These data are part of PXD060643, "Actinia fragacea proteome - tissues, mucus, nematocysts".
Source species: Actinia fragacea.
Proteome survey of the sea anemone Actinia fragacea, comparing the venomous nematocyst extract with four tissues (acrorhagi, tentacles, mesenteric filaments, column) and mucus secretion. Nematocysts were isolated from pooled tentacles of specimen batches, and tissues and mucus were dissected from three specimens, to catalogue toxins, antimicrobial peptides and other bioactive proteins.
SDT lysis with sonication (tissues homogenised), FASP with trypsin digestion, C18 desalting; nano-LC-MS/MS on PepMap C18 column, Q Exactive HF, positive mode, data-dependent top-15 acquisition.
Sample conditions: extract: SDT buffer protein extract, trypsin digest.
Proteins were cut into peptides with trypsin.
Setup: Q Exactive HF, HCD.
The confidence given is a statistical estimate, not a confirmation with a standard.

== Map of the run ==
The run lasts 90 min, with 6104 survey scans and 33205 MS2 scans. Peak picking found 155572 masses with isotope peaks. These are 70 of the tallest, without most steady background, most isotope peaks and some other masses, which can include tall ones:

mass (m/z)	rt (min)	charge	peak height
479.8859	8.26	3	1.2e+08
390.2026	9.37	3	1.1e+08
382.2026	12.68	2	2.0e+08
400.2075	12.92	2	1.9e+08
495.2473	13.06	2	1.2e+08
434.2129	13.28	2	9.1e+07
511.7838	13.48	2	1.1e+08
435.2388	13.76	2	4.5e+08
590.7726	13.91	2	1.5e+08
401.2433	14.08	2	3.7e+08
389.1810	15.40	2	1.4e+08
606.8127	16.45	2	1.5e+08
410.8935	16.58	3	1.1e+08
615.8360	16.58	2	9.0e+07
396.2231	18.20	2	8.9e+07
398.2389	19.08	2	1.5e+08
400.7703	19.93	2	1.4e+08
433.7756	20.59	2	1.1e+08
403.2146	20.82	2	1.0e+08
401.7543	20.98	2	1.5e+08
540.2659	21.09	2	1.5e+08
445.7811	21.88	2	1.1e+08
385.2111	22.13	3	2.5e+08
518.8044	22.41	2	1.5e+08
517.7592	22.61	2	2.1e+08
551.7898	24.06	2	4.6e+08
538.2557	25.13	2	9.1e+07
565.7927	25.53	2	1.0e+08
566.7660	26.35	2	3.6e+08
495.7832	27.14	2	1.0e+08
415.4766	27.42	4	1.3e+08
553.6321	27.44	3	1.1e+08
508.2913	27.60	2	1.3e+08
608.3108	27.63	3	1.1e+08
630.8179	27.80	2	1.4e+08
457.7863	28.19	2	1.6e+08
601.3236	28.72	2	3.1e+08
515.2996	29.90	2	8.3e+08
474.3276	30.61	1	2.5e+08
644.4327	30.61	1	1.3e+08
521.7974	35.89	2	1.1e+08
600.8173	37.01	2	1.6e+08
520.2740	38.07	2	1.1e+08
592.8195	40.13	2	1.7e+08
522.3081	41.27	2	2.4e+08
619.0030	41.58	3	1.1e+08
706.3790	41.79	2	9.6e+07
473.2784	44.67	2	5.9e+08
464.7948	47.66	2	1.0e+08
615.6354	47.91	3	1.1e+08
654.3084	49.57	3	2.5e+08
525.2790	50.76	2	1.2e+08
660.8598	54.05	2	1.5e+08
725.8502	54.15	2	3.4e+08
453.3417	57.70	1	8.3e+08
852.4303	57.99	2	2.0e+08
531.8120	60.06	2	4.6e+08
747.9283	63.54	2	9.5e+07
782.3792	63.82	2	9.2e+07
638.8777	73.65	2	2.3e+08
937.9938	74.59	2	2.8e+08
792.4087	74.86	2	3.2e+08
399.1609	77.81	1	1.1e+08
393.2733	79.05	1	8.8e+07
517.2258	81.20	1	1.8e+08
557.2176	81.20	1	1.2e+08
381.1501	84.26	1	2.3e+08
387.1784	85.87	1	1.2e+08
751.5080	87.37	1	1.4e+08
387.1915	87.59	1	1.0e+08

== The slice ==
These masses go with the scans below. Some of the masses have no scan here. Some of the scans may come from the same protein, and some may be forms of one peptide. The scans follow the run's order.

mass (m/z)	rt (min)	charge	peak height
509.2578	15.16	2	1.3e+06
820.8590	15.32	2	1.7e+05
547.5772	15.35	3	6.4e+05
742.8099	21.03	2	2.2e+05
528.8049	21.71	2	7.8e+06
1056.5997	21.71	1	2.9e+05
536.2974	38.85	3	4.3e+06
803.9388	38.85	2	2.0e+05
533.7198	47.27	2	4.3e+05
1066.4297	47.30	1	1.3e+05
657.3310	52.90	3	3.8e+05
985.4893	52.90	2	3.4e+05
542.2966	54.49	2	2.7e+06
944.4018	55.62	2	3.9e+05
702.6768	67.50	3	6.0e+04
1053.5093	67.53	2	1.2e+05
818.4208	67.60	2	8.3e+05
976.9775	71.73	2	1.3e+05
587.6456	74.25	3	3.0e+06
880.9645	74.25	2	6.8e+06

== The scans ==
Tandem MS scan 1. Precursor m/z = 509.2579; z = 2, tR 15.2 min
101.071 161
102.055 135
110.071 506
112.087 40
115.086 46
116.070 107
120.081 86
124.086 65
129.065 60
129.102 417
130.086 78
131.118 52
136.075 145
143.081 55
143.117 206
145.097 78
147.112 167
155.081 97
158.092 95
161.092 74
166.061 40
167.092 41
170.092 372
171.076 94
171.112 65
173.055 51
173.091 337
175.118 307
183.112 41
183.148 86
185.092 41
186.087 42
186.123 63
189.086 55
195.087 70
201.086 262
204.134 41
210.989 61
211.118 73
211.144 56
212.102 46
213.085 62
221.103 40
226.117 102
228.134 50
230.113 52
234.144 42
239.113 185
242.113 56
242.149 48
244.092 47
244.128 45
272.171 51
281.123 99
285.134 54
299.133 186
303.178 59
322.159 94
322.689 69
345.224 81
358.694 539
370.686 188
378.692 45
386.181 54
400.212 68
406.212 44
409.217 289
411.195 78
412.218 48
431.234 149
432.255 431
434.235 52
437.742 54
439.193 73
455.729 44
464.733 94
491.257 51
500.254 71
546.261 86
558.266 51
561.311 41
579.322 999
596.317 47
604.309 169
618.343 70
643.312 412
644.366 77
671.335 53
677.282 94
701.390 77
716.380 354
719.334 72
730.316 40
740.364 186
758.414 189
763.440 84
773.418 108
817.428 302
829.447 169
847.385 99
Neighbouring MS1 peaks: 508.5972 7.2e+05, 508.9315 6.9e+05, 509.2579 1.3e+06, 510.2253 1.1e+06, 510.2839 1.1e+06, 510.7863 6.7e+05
Sequence: AETHFSGLR
Confidence: 99%
Other candidates: nothing close
Protein: Mitochondrial-processing peptidase subunit beta (LOC116305449, A0A6P8IZ41, Actinia tenebrosa)
Assignments:
175.12  y1
345.22  y3
432.26  y4
579.32  y5
716.38  y6
358.69  y6^2+
817.43  y7
409.22  y7^2+
201.09  b2
439.19  b4
730.32  b7
158.09  y1-17
561.31  y5-18
400.21  y7-18^2+
464.73  y8-18^2+
173.09  a2
411.20  a4
500.25  parent-18^2+
386.18  internal-THF
102.06  imm(E)
110.07  imm(H)
112.09  imm(R-17)
120.08  imm(F)

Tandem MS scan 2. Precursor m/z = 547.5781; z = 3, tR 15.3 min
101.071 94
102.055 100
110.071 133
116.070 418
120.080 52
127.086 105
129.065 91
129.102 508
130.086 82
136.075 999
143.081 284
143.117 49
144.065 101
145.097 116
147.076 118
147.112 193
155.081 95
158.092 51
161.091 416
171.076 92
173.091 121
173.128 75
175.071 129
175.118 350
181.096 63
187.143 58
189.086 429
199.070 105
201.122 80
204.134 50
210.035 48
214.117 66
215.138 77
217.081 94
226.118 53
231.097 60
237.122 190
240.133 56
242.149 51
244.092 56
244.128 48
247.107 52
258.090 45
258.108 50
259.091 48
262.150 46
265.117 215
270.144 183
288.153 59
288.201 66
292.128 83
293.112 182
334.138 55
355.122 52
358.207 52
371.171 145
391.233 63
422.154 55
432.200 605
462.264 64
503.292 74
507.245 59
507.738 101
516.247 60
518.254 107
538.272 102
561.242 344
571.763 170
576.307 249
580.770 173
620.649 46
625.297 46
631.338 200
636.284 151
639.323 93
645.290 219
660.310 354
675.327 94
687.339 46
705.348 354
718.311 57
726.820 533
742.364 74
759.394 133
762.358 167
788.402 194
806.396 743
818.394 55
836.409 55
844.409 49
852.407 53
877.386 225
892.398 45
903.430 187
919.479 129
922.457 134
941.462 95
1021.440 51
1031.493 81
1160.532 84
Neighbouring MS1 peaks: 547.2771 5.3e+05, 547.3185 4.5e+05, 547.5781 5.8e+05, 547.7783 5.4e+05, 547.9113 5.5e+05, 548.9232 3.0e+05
Sequence: STYEEQDKVEPC(cam)R
Confidence: 99%
Other candidates: nothing close
Protein: Mitochondrial-processing peptidase subunit beta (LOC116305449, A0A6P8IZ41, Actinia tenebrosa)
Assignments:
175.12  y1
432.20  y3
561.24  y4
660.31  y5
788.40  y6
903.43  y7
1031.49  y8
516.25  y8^2+
1160.53  y9
580.77  y9^2+
645.29  y10^2+
726.82  y11^2+
189.09  b2
158.09  y1-17
507.25  y8-18^2+
507.74  y8-17^2+
571.76  y9-18^2+
636.28  y10-18^2+
718.31  y11-17^2+
171.08  b2-18
334.14  b3-18
161.09  a2
422.15  internal-YEE
101.07  imm(Q)
102.06  imm(E)
136.08  imm(Y)

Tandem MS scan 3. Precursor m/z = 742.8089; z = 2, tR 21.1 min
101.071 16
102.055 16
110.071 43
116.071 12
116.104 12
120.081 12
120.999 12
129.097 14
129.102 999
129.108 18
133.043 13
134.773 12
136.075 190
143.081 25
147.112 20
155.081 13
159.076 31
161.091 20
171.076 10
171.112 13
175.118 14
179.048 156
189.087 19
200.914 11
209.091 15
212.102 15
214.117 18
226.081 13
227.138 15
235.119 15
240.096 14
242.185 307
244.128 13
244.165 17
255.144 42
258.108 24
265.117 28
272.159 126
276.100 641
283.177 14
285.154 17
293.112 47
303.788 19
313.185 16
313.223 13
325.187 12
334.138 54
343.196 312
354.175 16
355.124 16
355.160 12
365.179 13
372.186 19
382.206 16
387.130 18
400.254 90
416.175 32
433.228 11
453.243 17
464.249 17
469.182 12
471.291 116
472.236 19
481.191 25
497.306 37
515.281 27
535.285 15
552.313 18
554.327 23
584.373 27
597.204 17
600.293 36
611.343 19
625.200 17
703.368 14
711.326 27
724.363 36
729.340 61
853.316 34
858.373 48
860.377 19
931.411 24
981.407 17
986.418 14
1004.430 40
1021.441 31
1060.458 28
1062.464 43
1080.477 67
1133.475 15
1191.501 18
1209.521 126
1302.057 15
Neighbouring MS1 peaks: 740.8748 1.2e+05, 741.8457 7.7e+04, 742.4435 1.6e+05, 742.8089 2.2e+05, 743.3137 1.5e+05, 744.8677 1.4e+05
Sequence: STYEEQDKVEPC(cam)
Confidence: 99%
Other candidates: nothing close
Protein: Mitochondrial-processing peptidase subunit beta (LOC116305449, A0A6P8IZ41, Actinia tenebrosa)
Assignments:
179.05  y1
276.10  y2
1004.43  y8
1133.48  y9
189.09  b2
481.19  b4
853.32  b7
981.41  b8
1080.48  b9
1209.52  b10
387.13  y3-18
986.42  y8-18
171.08  b2-18
334.14  b3-18
1062.46  b9-18
1191.50  b10-18
161.09  a2
343.20  internal-DKV
372.19  internal-QDK
472.24  internal-DKVE
101.07  imm(Q)
102.06  imm(E)
133.04  imm(C(cam))
136.08  imm(Y)

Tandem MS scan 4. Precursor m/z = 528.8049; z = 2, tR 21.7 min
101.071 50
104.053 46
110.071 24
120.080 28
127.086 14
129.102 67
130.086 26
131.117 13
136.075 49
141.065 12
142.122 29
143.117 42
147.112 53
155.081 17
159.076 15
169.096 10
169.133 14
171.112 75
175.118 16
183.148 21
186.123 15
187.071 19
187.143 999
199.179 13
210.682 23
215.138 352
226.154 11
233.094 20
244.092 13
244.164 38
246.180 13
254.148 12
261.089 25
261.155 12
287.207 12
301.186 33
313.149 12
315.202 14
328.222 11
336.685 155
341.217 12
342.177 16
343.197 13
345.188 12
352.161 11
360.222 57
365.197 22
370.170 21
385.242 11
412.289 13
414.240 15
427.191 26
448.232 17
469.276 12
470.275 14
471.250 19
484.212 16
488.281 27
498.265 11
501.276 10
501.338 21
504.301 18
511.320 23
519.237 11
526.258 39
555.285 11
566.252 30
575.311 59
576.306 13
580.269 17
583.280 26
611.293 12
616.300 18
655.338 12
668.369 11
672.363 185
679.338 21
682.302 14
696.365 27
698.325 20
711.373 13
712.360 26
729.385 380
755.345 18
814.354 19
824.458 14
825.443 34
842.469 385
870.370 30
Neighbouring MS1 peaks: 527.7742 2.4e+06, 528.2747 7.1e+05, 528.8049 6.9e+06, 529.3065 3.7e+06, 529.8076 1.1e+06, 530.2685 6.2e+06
Sequence: TILGPSQNVK
Confidence: 99%
Other candidates: nothing close
Protein: Mitochondrial-processing peptidase subunit beta (LOC116305449, A0A6P8IZ41, Actinia tenebrosa)
Assignments:
147.11  y1
246.18  y2
360.22  y3
488.28  y4
575.31  y5
672.36  y6
336.69  y6^2+
729.39  y7
365.20  y7^2+
842.47  y8
215.14  b2
328.22  b3
385.24  b4
129.10  y1-18
130.09  y1-17
343.20  y3-17
471.25  y4-17
655.34  y6-17
711.37  y7-18
712.36  y7-17
824.46  y8-18
825.44  y8-17
469.28  y9-18^2+
187.14  a2
127.09  internal-GP-28
143.12  internal-LG-28
155.08  internal-GP
171.11  internal-LG
313.15  internal-PSQ
342.18  internal-QNV
370.17  internal-GPSQ
427.19  internal-PSQN
526.26  internal-PSQNV
101.07  imm(Q)

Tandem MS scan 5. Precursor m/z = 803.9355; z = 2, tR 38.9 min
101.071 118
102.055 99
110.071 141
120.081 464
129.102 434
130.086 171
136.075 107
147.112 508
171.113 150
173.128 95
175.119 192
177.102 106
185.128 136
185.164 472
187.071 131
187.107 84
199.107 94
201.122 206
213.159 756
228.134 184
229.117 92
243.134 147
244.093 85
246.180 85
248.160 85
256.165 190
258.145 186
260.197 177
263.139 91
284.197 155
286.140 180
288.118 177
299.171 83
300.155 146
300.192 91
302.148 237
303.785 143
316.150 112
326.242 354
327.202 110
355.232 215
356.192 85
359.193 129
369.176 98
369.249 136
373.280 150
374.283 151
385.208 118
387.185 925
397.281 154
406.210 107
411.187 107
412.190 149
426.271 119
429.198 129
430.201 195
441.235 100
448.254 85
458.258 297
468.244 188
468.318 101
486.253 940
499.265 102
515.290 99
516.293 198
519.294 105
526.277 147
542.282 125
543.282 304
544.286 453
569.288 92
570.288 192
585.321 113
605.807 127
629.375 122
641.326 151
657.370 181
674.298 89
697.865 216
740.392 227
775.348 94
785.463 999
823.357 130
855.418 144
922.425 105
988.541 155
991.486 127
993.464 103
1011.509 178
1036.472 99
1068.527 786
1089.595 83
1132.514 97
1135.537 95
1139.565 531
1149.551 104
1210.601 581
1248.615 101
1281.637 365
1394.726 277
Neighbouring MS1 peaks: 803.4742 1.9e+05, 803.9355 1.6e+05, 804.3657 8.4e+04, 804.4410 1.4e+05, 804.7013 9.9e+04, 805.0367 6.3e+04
Sequence: IVLAAAGGVDHDELVK
Confidence: 90%
Other candidates: nothing close
Protein: Mitochondrial-processing peptidase subunit beta (LOC116305449, A0A6P8IZ41, Actinia tenebrosa)
Assignments:
147.11  y1
246.18  y2
740.39  y6
855.42  y7
1011.51  y9
1068.53  y10
1139.57  y11
570.29  y11^2+
1210.60  y12
605.81  y12^2+
1281.64  y13
641.33  y13^2+
1394.73  y14
697.87  y14^2+
213.16  b2
326.24  b3
397.28  b4
468.32  b5
1248.62  b13
129.10  y1-18
130.09  y1-17
585.32  y5-18
185.16  a2
256.17  internal-LAA
284.20  internal-VLA
327.20  internal-LAAA
355.23  internal-VLAA
102.06  imm(E)
110.07  imm(H)

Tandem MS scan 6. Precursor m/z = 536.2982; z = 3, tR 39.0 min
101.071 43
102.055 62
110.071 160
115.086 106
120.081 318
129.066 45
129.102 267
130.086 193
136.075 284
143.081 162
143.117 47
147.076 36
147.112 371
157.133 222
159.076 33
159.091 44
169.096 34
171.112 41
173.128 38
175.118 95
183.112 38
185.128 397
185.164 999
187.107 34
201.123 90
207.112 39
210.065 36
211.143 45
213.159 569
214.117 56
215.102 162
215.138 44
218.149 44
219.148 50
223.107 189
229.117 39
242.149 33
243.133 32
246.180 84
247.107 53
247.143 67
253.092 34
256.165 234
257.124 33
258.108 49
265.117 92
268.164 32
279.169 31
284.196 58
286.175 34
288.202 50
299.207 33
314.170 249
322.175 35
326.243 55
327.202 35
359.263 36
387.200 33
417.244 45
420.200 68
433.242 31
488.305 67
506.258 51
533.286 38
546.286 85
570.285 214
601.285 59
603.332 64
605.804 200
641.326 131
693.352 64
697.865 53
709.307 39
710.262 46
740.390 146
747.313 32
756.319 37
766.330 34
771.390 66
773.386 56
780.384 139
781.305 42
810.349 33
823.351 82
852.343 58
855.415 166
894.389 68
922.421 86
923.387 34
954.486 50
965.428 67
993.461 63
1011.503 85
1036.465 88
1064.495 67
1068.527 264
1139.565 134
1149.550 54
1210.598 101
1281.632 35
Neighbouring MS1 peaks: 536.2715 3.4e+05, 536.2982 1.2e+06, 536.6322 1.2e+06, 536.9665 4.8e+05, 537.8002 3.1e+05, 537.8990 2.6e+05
The same neutral mass as scan 5, at another charge and at about the same time. Recurring here: scan 5's y10, y11, y11^2+, y12, y12^2+, y13, y13^2+ and y14^2+.
Sequence: IVLAAAGGVDHDELVK
Confidence: 99%
Other candidates: nothing close
Protein: Mitochondrial-processing peptidase subunit beta (LOC116305449, A0A6P8IZ41, Actinia tenebrosa)
Assignments:
147.11  y1
246.18  y2
359.26  y3
488.31  y4
603.33  y5
740.39  y6
855.42  y7
954.49  y8
1011.50  y9
506.26  y9^2+
1068.53  y10
1139.57  y11
570.29  y11^2+
1210.60  y12
605.80  y12^2+
1281.63  y13
641.33  y13^2+
697.87  y14^2+
213.16  b2
326.24  b3
129.10  y1-18
130.09  y1-17
185.16  a2
101.07  internal-AG-28
115.09  internal-AA-28
129.07  internal-AG
143.08  internal-AA
157.13  internal-LA-28
185.13  internal-LA
187.11  internal-VD-28
214.12  internal-AAA
215.10  internal-VD
215.14  internal-EL-28
243.13  internal-EL
253.09  internal-DH
256.17  internal-LAA
257.12  internal-AAGG
284.20  internal-VLA
327.20  internal-LAAA
102.06  imm(E)
110.07  imm(H)

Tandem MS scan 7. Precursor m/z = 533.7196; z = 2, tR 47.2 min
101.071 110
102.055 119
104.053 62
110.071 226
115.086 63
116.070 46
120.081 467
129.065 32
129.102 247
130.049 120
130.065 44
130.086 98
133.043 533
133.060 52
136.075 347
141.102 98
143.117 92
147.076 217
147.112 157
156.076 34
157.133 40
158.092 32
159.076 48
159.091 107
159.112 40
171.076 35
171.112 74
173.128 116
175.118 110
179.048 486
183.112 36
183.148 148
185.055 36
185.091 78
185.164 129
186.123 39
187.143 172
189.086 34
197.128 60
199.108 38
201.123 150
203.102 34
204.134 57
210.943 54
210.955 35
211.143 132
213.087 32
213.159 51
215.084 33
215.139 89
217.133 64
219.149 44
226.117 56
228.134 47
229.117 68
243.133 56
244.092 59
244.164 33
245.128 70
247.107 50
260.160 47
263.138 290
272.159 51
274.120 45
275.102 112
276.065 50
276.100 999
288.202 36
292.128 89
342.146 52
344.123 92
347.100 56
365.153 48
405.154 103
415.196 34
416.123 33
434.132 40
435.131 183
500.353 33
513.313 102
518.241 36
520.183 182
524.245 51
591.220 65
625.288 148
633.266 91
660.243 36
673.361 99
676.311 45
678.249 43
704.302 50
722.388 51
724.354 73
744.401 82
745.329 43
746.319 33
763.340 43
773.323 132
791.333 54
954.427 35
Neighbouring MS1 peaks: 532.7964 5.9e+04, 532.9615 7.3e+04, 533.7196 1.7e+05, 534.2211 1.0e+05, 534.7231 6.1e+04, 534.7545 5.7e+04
Sequence: LPFC(cam)DASPC(cam)
Confidence: 99%
Other candidates: nothing close
Protein: Counting factor 60-like (LOC116299823, A0A6P8I8L1, Actinia tenebrosa)
Assignments:
179.05  y1
276.10  y2
211.14  b2
518.24  b4
633.27  b5
704.30  b6
791.33  b7
773.32  b7-18
183.15  a2
676.31  a6
763.34  a7
347.10  internal-C(cam)DA
405.15  internal-PFC(cam)
434.13  internal-C(cam)DAS
520.18  internal-PFC(cam)D
591.22  internal-PFC(cam)DA
678.25  internal-PFC(cam)DAS
120.08  imm(F)
133.04  imm(C(cam))

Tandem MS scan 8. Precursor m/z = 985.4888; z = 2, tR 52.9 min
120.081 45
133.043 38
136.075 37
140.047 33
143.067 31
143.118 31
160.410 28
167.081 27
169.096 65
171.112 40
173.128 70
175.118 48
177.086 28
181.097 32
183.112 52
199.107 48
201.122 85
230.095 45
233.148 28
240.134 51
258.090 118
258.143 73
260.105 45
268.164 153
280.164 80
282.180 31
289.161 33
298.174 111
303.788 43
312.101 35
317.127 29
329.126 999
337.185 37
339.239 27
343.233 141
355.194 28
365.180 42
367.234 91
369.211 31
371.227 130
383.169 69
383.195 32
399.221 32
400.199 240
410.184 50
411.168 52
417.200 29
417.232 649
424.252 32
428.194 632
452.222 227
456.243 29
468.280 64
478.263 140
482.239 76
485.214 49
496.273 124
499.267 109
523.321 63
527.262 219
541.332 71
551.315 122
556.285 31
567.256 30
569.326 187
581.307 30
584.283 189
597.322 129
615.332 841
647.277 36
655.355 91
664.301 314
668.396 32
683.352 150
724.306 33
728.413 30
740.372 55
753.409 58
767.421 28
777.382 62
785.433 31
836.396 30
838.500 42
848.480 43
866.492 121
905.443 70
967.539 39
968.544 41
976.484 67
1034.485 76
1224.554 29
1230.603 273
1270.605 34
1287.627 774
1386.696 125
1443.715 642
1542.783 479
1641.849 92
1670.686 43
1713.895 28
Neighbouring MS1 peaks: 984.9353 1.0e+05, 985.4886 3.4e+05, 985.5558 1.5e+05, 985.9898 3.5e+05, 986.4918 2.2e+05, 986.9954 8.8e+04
Sequence: C(cam)PAVVGVGPVEQLPDYNR
Confidence: 99%
Other candidates: nothing close
Protein: Mitochondrial-processing peptidase subunit beta (LOC116305449, A0A6P8IZ41, Actinia tenebrosa)
Assignments:
175.12  y1
289.16  y2
452.22  y3
664.30  y5
777.38  y6
905.44  y7
1034.49  y8
1230.60  y10
1287.63  y11
1386.70  y12
1443.72  y13
1542.78  y14
1641.85  y15
258.09  b2
329.13  b3
428.19  b4
527.26  b5
584.28  b6
683.35  b7
740.37  b8
647.28  y5-17
1270.61  y11-17
410.18  b4-18
133.04  a1
230.10  a2
400.20  a4
499.27  a5
556.29  a6
655.36  a7
976.48  parent-18^2+
143.12  internal-AV-28
169.10  internal-PA
171.11  internal-AV
268.16  internal-PAV
367.23  internal-PAVV
424.25  internal-PAVVG
523.32  internal-PAVVGV
136.08  imm(Y)

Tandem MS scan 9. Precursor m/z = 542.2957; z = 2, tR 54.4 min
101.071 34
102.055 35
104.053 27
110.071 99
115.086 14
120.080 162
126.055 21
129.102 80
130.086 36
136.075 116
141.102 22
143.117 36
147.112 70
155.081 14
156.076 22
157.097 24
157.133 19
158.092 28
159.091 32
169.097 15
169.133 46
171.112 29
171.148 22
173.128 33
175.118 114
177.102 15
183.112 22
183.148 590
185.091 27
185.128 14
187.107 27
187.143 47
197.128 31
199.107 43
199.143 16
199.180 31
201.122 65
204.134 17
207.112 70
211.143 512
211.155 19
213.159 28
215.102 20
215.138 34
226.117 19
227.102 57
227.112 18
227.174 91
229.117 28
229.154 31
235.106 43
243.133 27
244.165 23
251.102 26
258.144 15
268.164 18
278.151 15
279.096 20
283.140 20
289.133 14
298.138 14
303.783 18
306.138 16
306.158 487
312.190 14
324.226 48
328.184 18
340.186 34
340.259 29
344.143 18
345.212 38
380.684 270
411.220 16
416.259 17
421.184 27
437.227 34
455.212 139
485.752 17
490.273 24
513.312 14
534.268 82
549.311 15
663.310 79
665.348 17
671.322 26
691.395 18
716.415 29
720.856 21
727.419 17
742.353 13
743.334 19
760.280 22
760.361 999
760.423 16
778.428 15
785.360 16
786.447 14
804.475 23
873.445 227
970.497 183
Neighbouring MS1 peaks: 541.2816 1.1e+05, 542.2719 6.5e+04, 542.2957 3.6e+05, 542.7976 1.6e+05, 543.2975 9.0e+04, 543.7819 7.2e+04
Sequence: IPLPELDMR
Confidence: 99%
Other candidates: nothing close
Protein: Mitochondrial-processing peptidase subunit beta (LOC116305449, A0A6P8IZ41, Actinia tenebrosa)
Assignments:
175.12  y1
306.16  y2
421.18  y3
534.27  y4
663.31  y5
760.36  y6
380.68  y6^2+
873.45  y7
437.23  y7^2+
970.50  y8
485.75  y8^2+
211.14  b2
324.23  b3
778.43  b7
158.09  y1-17
289.13  y2-17
742.35  y6-18
743.33  y6-17
760.42  b7-18
183.15  a2
199.11  internal-PE-28
201.12  internal-LD-28
215.14  internal-EL-28
227.10  internal-PE
229.12  internal-LD
243.13  internal-EL
340.19  internal-LPE
455.21  internal-PELD
665.35  internal-PLPELD
102.06  imm(E)
104.05  imm(M)

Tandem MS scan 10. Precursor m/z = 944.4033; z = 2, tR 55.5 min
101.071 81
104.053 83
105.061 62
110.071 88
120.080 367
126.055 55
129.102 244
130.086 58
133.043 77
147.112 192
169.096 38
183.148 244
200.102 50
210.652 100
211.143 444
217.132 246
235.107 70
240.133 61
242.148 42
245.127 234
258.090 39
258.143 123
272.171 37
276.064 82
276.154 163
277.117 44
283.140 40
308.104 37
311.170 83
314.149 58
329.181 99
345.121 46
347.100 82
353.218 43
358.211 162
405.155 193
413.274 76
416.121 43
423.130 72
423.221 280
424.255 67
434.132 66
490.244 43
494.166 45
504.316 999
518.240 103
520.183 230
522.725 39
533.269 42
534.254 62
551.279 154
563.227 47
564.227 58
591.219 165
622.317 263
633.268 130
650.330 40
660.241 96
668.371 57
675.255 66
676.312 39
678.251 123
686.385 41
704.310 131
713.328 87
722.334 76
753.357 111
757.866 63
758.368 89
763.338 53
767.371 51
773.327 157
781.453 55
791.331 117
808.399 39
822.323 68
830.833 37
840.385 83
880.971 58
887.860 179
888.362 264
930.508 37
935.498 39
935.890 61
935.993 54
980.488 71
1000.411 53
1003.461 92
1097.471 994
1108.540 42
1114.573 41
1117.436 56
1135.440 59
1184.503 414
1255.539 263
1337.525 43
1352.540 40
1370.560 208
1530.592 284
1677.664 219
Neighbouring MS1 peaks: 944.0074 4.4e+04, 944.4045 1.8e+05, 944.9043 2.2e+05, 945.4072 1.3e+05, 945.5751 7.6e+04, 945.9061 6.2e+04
Compared with scan 7, the neutral mass is about 821.37 Da heavier. The peaks in common include that scan's b2, b4, b5, b6 and b7. Moved by the same mass: that scan's y1 to 1000.41 (y8 here), y2 to 1097.47 (y9 here).
Sequence: LPFC(cam)DASPC(cam)SMAQFEK
Confidence: 99%
Other candidates: nothing close
Protein: Counting factor 60-like (LOC116299823, A0A6P8I8L1, Actinia tenebrosa)
Assignments:
147.11  y1
276.15  y2
423.22  y3
551.28  y4
622.32  y5
753.36  y6
840.39  y7
1000.41  y8
1097.47  y9
1184.50  y10
1255.54  y11
1370.56  y12
1530.59  y13
1677.66  y14
887.86  y15^2+
211.14  b2
358.21  b3
518.24  b4
633.27  b5
704.31  b6
791.33  b7
1135.44  b10
1337.53  b12
129.10  y1-18
130.09  y1-17
258.14  y2-18
533.27  y4-18
534.25  y4-17
773.33  b7-18
1117.44  b10-18
183.15  a2
490.24  a4
676.31  a6
763.34  a7
935.89  parent-17^2+
200.10  internal-AQ
217.13  internal-PF-28
245.13  internal-PF
258.09  internal-PC(cam)
276.06  internal-C(cam)D
277.12  internal-FE
308.10  internal-FC(cam)
345.12  internal-SPC(cam)
347.10  internal-C(cam)DA
405.16  internal-PFC(cam)
423.13  internal-FC(cam)D
434.13  internal-C(cam)DAS
494.17  internal-FC(cam)DA
520.18  internal-PFC(cam)D
591.22  internal-PFC(cam)DA
675.26  internal-PC(cam)SMAQ
678.25  internal-PFC(cam)DAS
101.07  imm(Q)
104.05  imm(M)
120.08  imm(F)
133.04  imm(C(cam))
888.36  y15^2+ M+1

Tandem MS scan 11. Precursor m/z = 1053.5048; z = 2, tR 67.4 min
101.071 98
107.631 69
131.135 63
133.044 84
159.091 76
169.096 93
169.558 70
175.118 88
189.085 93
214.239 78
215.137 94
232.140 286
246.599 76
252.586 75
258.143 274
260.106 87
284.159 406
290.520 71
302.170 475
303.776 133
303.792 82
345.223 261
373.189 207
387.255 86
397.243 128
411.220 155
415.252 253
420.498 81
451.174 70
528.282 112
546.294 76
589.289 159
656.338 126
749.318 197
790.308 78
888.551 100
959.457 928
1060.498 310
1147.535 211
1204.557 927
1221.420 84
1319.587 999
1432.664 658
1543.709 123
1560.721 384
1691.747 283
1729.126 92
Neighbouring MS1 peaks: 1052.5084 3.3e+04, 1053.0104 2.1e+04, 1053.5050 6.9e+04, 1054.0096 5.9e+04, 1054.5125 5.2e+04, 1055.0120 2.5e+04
Sequence: TSILMQLDGSTPIC(cam)EDIGR
Confidence: 90%
Other candidates: nothing close
Protein: Mitochondrial-processing peptidase subunit beta (LOC116305449, A0A6P8IZ41, Actinia tenebrosa)
Assignments:
175.12  y1
232.14  y2
345.22  y3
589.29  y5
749.32  y6
959.46  y8
1060.50  y9
1147.54  y10
1204.56  y11
1319.59  y12
1432.66  y13
1560.72  y14
1691.75  y15
189.09  b2
302.17  b3
415.25  b4
546.29  b5
1543.71  y14-17
284.16  b3-18
397.24  b4-18
528.28  b5-18
656.34  b6-18
387.26  a4
260.11  internal-MQ
373.19  internal-LMQ
101.07  imm(Q)

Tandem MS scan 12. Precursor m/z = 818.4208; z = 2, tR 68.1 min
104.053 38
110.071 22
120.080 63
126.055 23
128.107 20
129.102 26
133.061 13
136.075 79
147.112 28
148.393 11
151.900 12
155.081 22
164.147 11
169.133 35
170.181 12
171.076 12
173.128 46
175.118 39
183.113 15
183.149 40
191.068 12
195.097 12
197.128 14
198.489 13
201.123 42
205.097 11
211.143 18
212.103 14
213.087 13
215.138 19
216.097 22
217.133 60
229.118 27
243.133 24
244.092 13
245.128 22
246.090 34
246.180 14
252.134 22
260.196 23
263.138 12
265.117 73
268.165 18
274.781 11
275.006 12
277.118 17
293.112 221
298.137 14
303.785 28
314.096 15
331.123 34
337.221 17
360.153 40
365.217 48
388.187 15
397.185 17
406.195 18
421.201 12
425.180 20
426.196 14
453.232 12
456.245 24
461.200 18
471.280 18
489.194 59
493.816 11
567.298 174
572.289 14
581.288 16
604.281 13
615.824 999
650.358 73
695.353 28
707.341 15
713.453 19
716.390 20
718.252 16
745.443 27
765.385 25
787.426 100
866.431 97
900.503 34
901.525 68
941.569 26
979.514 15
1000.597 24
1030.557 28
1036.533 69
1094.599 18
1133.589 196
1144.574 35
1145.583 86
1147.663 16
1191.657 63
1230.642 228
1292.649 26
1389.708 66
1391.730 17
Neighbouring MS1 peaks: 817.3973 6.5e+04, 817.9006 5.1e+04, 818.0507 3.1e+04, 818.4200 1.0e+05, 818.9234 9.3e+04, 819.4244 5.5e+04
Sequence: YEIPPGITDSLFQR
Confidence: 99%
Other candidates: nothing close
Protein: Counting factor 60-like (LOC116299823, A0A6P8I8L1, Actinia tenebrosa)
Assignments:
175.12  y1
650.36  y5
765.39  y6
866.43  y7
979.51  y8
1036.53  y9
1133.59  y10
567.30  y10^2+
1230.64  y11
615.82  y11^2+
293.11  b2
406.20  b3
388.19  b3-18
265.12  a2
155.08  internal-PG
173.13  internal-SL-28
183.11  internal-SL-18
183.15  internal-IP-28
197.13  internal-IT-18
201.12  internal-SL
211.14  internal-IP
215.14  internal-IT
243.13  internal-EI
252.13  internal-PPG
268.17  internal-PGI
365.22  internal-IPPG
581.29  internal-PPGITD
120.08  imm(F)
136.08  imm(Y)

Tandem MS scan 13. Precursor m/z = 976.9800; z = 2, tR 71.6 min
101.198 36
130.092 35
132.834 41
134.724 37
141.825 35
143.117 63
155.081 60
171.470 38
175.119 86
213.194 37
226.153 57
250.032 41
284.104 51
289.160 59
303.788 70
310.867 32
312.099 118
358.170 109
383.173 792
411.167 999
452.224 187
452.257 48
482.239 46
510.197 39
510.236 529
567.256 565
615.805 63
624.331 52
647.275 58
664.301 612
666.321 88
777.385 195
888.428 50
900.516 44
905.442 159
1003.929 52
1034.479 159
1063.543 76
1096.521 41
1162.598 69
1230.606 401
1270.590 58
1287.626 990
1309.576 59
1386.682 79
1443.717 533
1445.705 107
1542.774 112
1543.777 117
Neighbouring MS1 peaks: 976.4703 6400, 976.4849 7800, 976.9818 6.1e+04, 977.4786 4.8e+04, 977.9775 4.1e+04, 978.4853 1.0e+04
Relative to scan 8, the neutral mass is about 17.02 Da lighter. The peaks in common include that scan's y5, y6, y7, y8, y10, y11, y13 and y14. Moved by the same mass: scan 8's b4 to 411.17, b5 to 510.24, b6 to 567.26, b7 to 666.32.
Sequence: C(pyrocam)PAVVGVGPVEQLPDYNR
Confidence: 70%
Other candidates: nothing close
Protein: Mitochondrial-processing peptidase subunit beta (LOC116305449, A0A6P8IZ41, Actinia tenebrosa), if the peptide is right
Assignments:
175.12  y1
289.16  y2
452.22  y3
664.30  y5
777.39  y6
905.44  y7
1034.48  y8
1230.61  y10
615.81  y10^2+
1287.63  y11
1443.72  y13
1542.77  y14
312.10  b3
411.17  b4
510.24  b5
567.26  b6
666.32  b7
647.28  y5-17
1270.59  y11-17
284.10  a3
383.17  a4
482.24  a5
155.08  internal-GP
1543.78  y14 M+1

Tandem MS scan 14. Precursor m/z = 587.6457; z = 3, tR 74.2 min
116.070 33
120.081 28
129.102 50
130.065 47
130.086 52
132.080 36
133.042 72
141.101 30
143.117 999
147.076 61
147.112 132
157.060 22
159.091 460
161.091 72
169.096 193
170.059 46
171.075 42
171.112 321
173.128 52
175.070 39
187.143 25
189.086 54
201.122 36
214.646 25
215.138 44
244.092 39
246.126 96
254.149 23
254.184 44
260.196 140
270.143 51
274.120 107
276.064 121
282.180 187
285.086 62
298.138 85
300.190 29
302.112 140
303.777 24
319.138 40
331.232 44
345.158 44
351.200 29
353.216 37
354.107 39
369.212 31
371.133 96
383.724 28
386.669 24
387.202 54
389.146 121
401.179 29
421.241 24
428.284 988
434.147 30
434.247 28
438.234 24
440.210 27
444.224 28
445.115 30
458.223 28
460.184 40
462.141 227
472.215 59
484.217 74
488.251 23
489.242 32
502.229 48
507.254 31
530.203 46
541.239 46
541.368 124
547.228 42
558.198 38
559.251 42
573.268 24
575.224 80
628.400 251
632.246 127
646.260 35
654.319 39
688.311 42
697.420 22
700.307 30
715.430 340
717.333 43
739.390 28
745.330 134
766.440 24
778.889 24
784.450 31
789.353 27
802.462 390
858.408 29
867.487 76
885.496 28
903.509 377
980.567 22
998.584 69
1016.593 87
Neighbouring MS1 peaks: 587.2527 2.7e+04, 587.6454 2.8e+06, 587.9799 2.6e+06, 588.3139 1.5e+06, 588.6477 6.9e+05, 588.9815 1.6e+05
Sequence: AVWDC(cam)LLTSSSLPAIK
Confidence: 99%
Other candidates: nothing close
Protein: Counting factor 60-like (LOC116299823, A0A6P8I8L1, Actinia tenebrosa)
Assignments:
147.11  y1
260.20  y2
331.23  y3
428.28  y4
214.65  y4^2+
541.37  y5
628.40  y6
715.43  y7
802.46  y8
903.51  y9
1016.59  y10
171.11  b2
472.22  b4
632.25  b5
745.33  b6
858.41  b7
129.10  y1-18
130.09  y1-17
697.42  y7-18
784.45  y8-18
885.50  y9-18
998.58  y10-18
143.12  a2
444.22  a4
717.33  a6
141.10  internal-PA-28
147.08  internal-SS-28
157.06  internal-SS-18
161.09  internal-TS-28
169.10  internal-PA
171.08  internal-TS-18
173.13  internal-SL-28
175.07  internal-SS
187.14  internal-LT-28
189.09  internal-TS
201.12  internal-SL
215.14  internal-LT
246.13  internal-C(cam)L-28
274.12  internal-C(cam)L
276.06  internal-DC(cam)
282.18  internal-LPA
302.11  internal-WD
369.21  internal-SLPA
387.20  internal-C(cam)LL
389.15  internal-DC(cam)L
401.18  internal-VWD
462.14  internal-WDC(cam)
488.25  internal-C(cam)LLT
502.23  internal-DC(cam)LL
575.22  internal-WDC(cam)L
133.04  imm(C(cam))
159.09  imm(W)

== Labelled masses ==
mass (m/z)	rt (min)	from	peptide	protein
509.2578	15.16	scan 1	AETHFSGLR	Mitochondrial-processing peptidase subunit beta (A0A6P8IZ41)
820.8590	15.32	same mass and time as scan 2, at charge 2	STYEEQDKVEPC(cam)R	Mitochondrial-processing peptidase subunit beta (A0A6P8IZ41)
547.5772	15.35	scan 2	STYEEQDKVEPC(cam)R	Mitochondrial-processing peptidase subunit beta (A0A6P8IZ41)
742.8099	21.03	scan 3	STYEEQDKVEPC(cam)	Mitochondrial-processing peptidase subunit beta (A0A6P8IZ41)
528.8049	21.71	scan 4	TILGPSQNVK	Mitochondrial-processing peptidase subunit beta (A0A6P8IZ41)
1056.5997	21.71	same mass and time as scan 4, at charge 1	TILGPSQNVK	Mitochondrial-processing peptidase subunit beta (A0A6P8IZ41)
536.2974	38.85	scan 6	IVLAAAGGVDHDELVK	Mitochondrial-processing peptidase subunit beta (A0A6P8IZ41)
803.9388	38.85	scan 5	IVLAAAGGVDHDELVK	Mitochondrial-processing peptidase subunit beta (A0A6P8IZ41)
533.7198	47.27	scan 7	LPFC(cam)DASPC(cam)	Counting factor 60-like (A0A6P8I8L1)
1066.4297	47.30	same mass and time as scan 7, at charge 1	LPFC(cam)DASPC(cam)	Counting factor 60-like (A0A6P8I8L1)
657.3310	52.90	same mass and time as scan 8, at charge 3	C(cam)PAVVGVGPVEQLPDYNR	Mitochondrial-processing peptidase subunit beta (A0A6P8IZ41)
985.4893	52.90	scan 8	C(cam)PAVVGVGPVEQLPDYNR	Mitochondrial-processing peptidase subunit beta (A0A6P8IZ41)
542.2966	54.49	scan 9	IPLPELDMR	Mitochondrial-processing peptidase subunit beta (A0A6P8IZ41)
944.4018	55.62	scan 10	LPFC(cam)DASPC(cam)SMAQFEK	Counting factor 60-like (A0A6P8I8L1)
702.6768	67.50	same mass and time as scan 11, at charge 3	TSILMQLDGSTPIC(cam)EDIGR	Mitochondrial-processing peptidase subunit beta (A0A6P8IZ41)
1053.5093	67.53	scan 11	TSILMQLDGSTPIC(cam)EDIGR	Mitochondrial-processing peptidase subunit beta (A0A6P8IZ41)
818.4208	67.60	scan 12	YEIPPGITDSLFQR	Counting factor 60-like (A0A6P8I8L1)
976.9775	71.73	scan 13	C(pyrocam)PAVVGVGPVEQLPDYNR (uncertain)	Mitochondrial-processing peptidase subunit beta (A0A6P8IZ41), if the peptide is right
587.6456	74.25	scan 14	AVWDC(cam)LLTSSSLPAIK	Counting factor 60-like (A0A6P8I8L1)
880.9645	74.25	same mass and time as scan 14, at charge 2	AVWDC(cam)LLTSSSLPAIK	Counting factor 60-like (A0A6P8I8L1)

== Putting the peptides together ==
- Scans 1, 2, 3, 4, 5, 6, 8, 9 and 11: 8 peptides of Mitochondrial-processing peptidase subunit beta (LOC116305449, A0A6P8IZ41, Actinia tenebrosa). These scans cover residues 207-216, 236-251, 253-274, 402-420, 429-437 and 458-475 of its 485 residues. Scan 13 may belong here too.
- Scans 7, 10, 12 and 14: 4 peptides of Counting factor 60-like (LOC116299823, A0A6P8I8L1, Actinia tenebrosa). These scans cover residues 74-89, 270-283 and 396-411 of its 448 residues.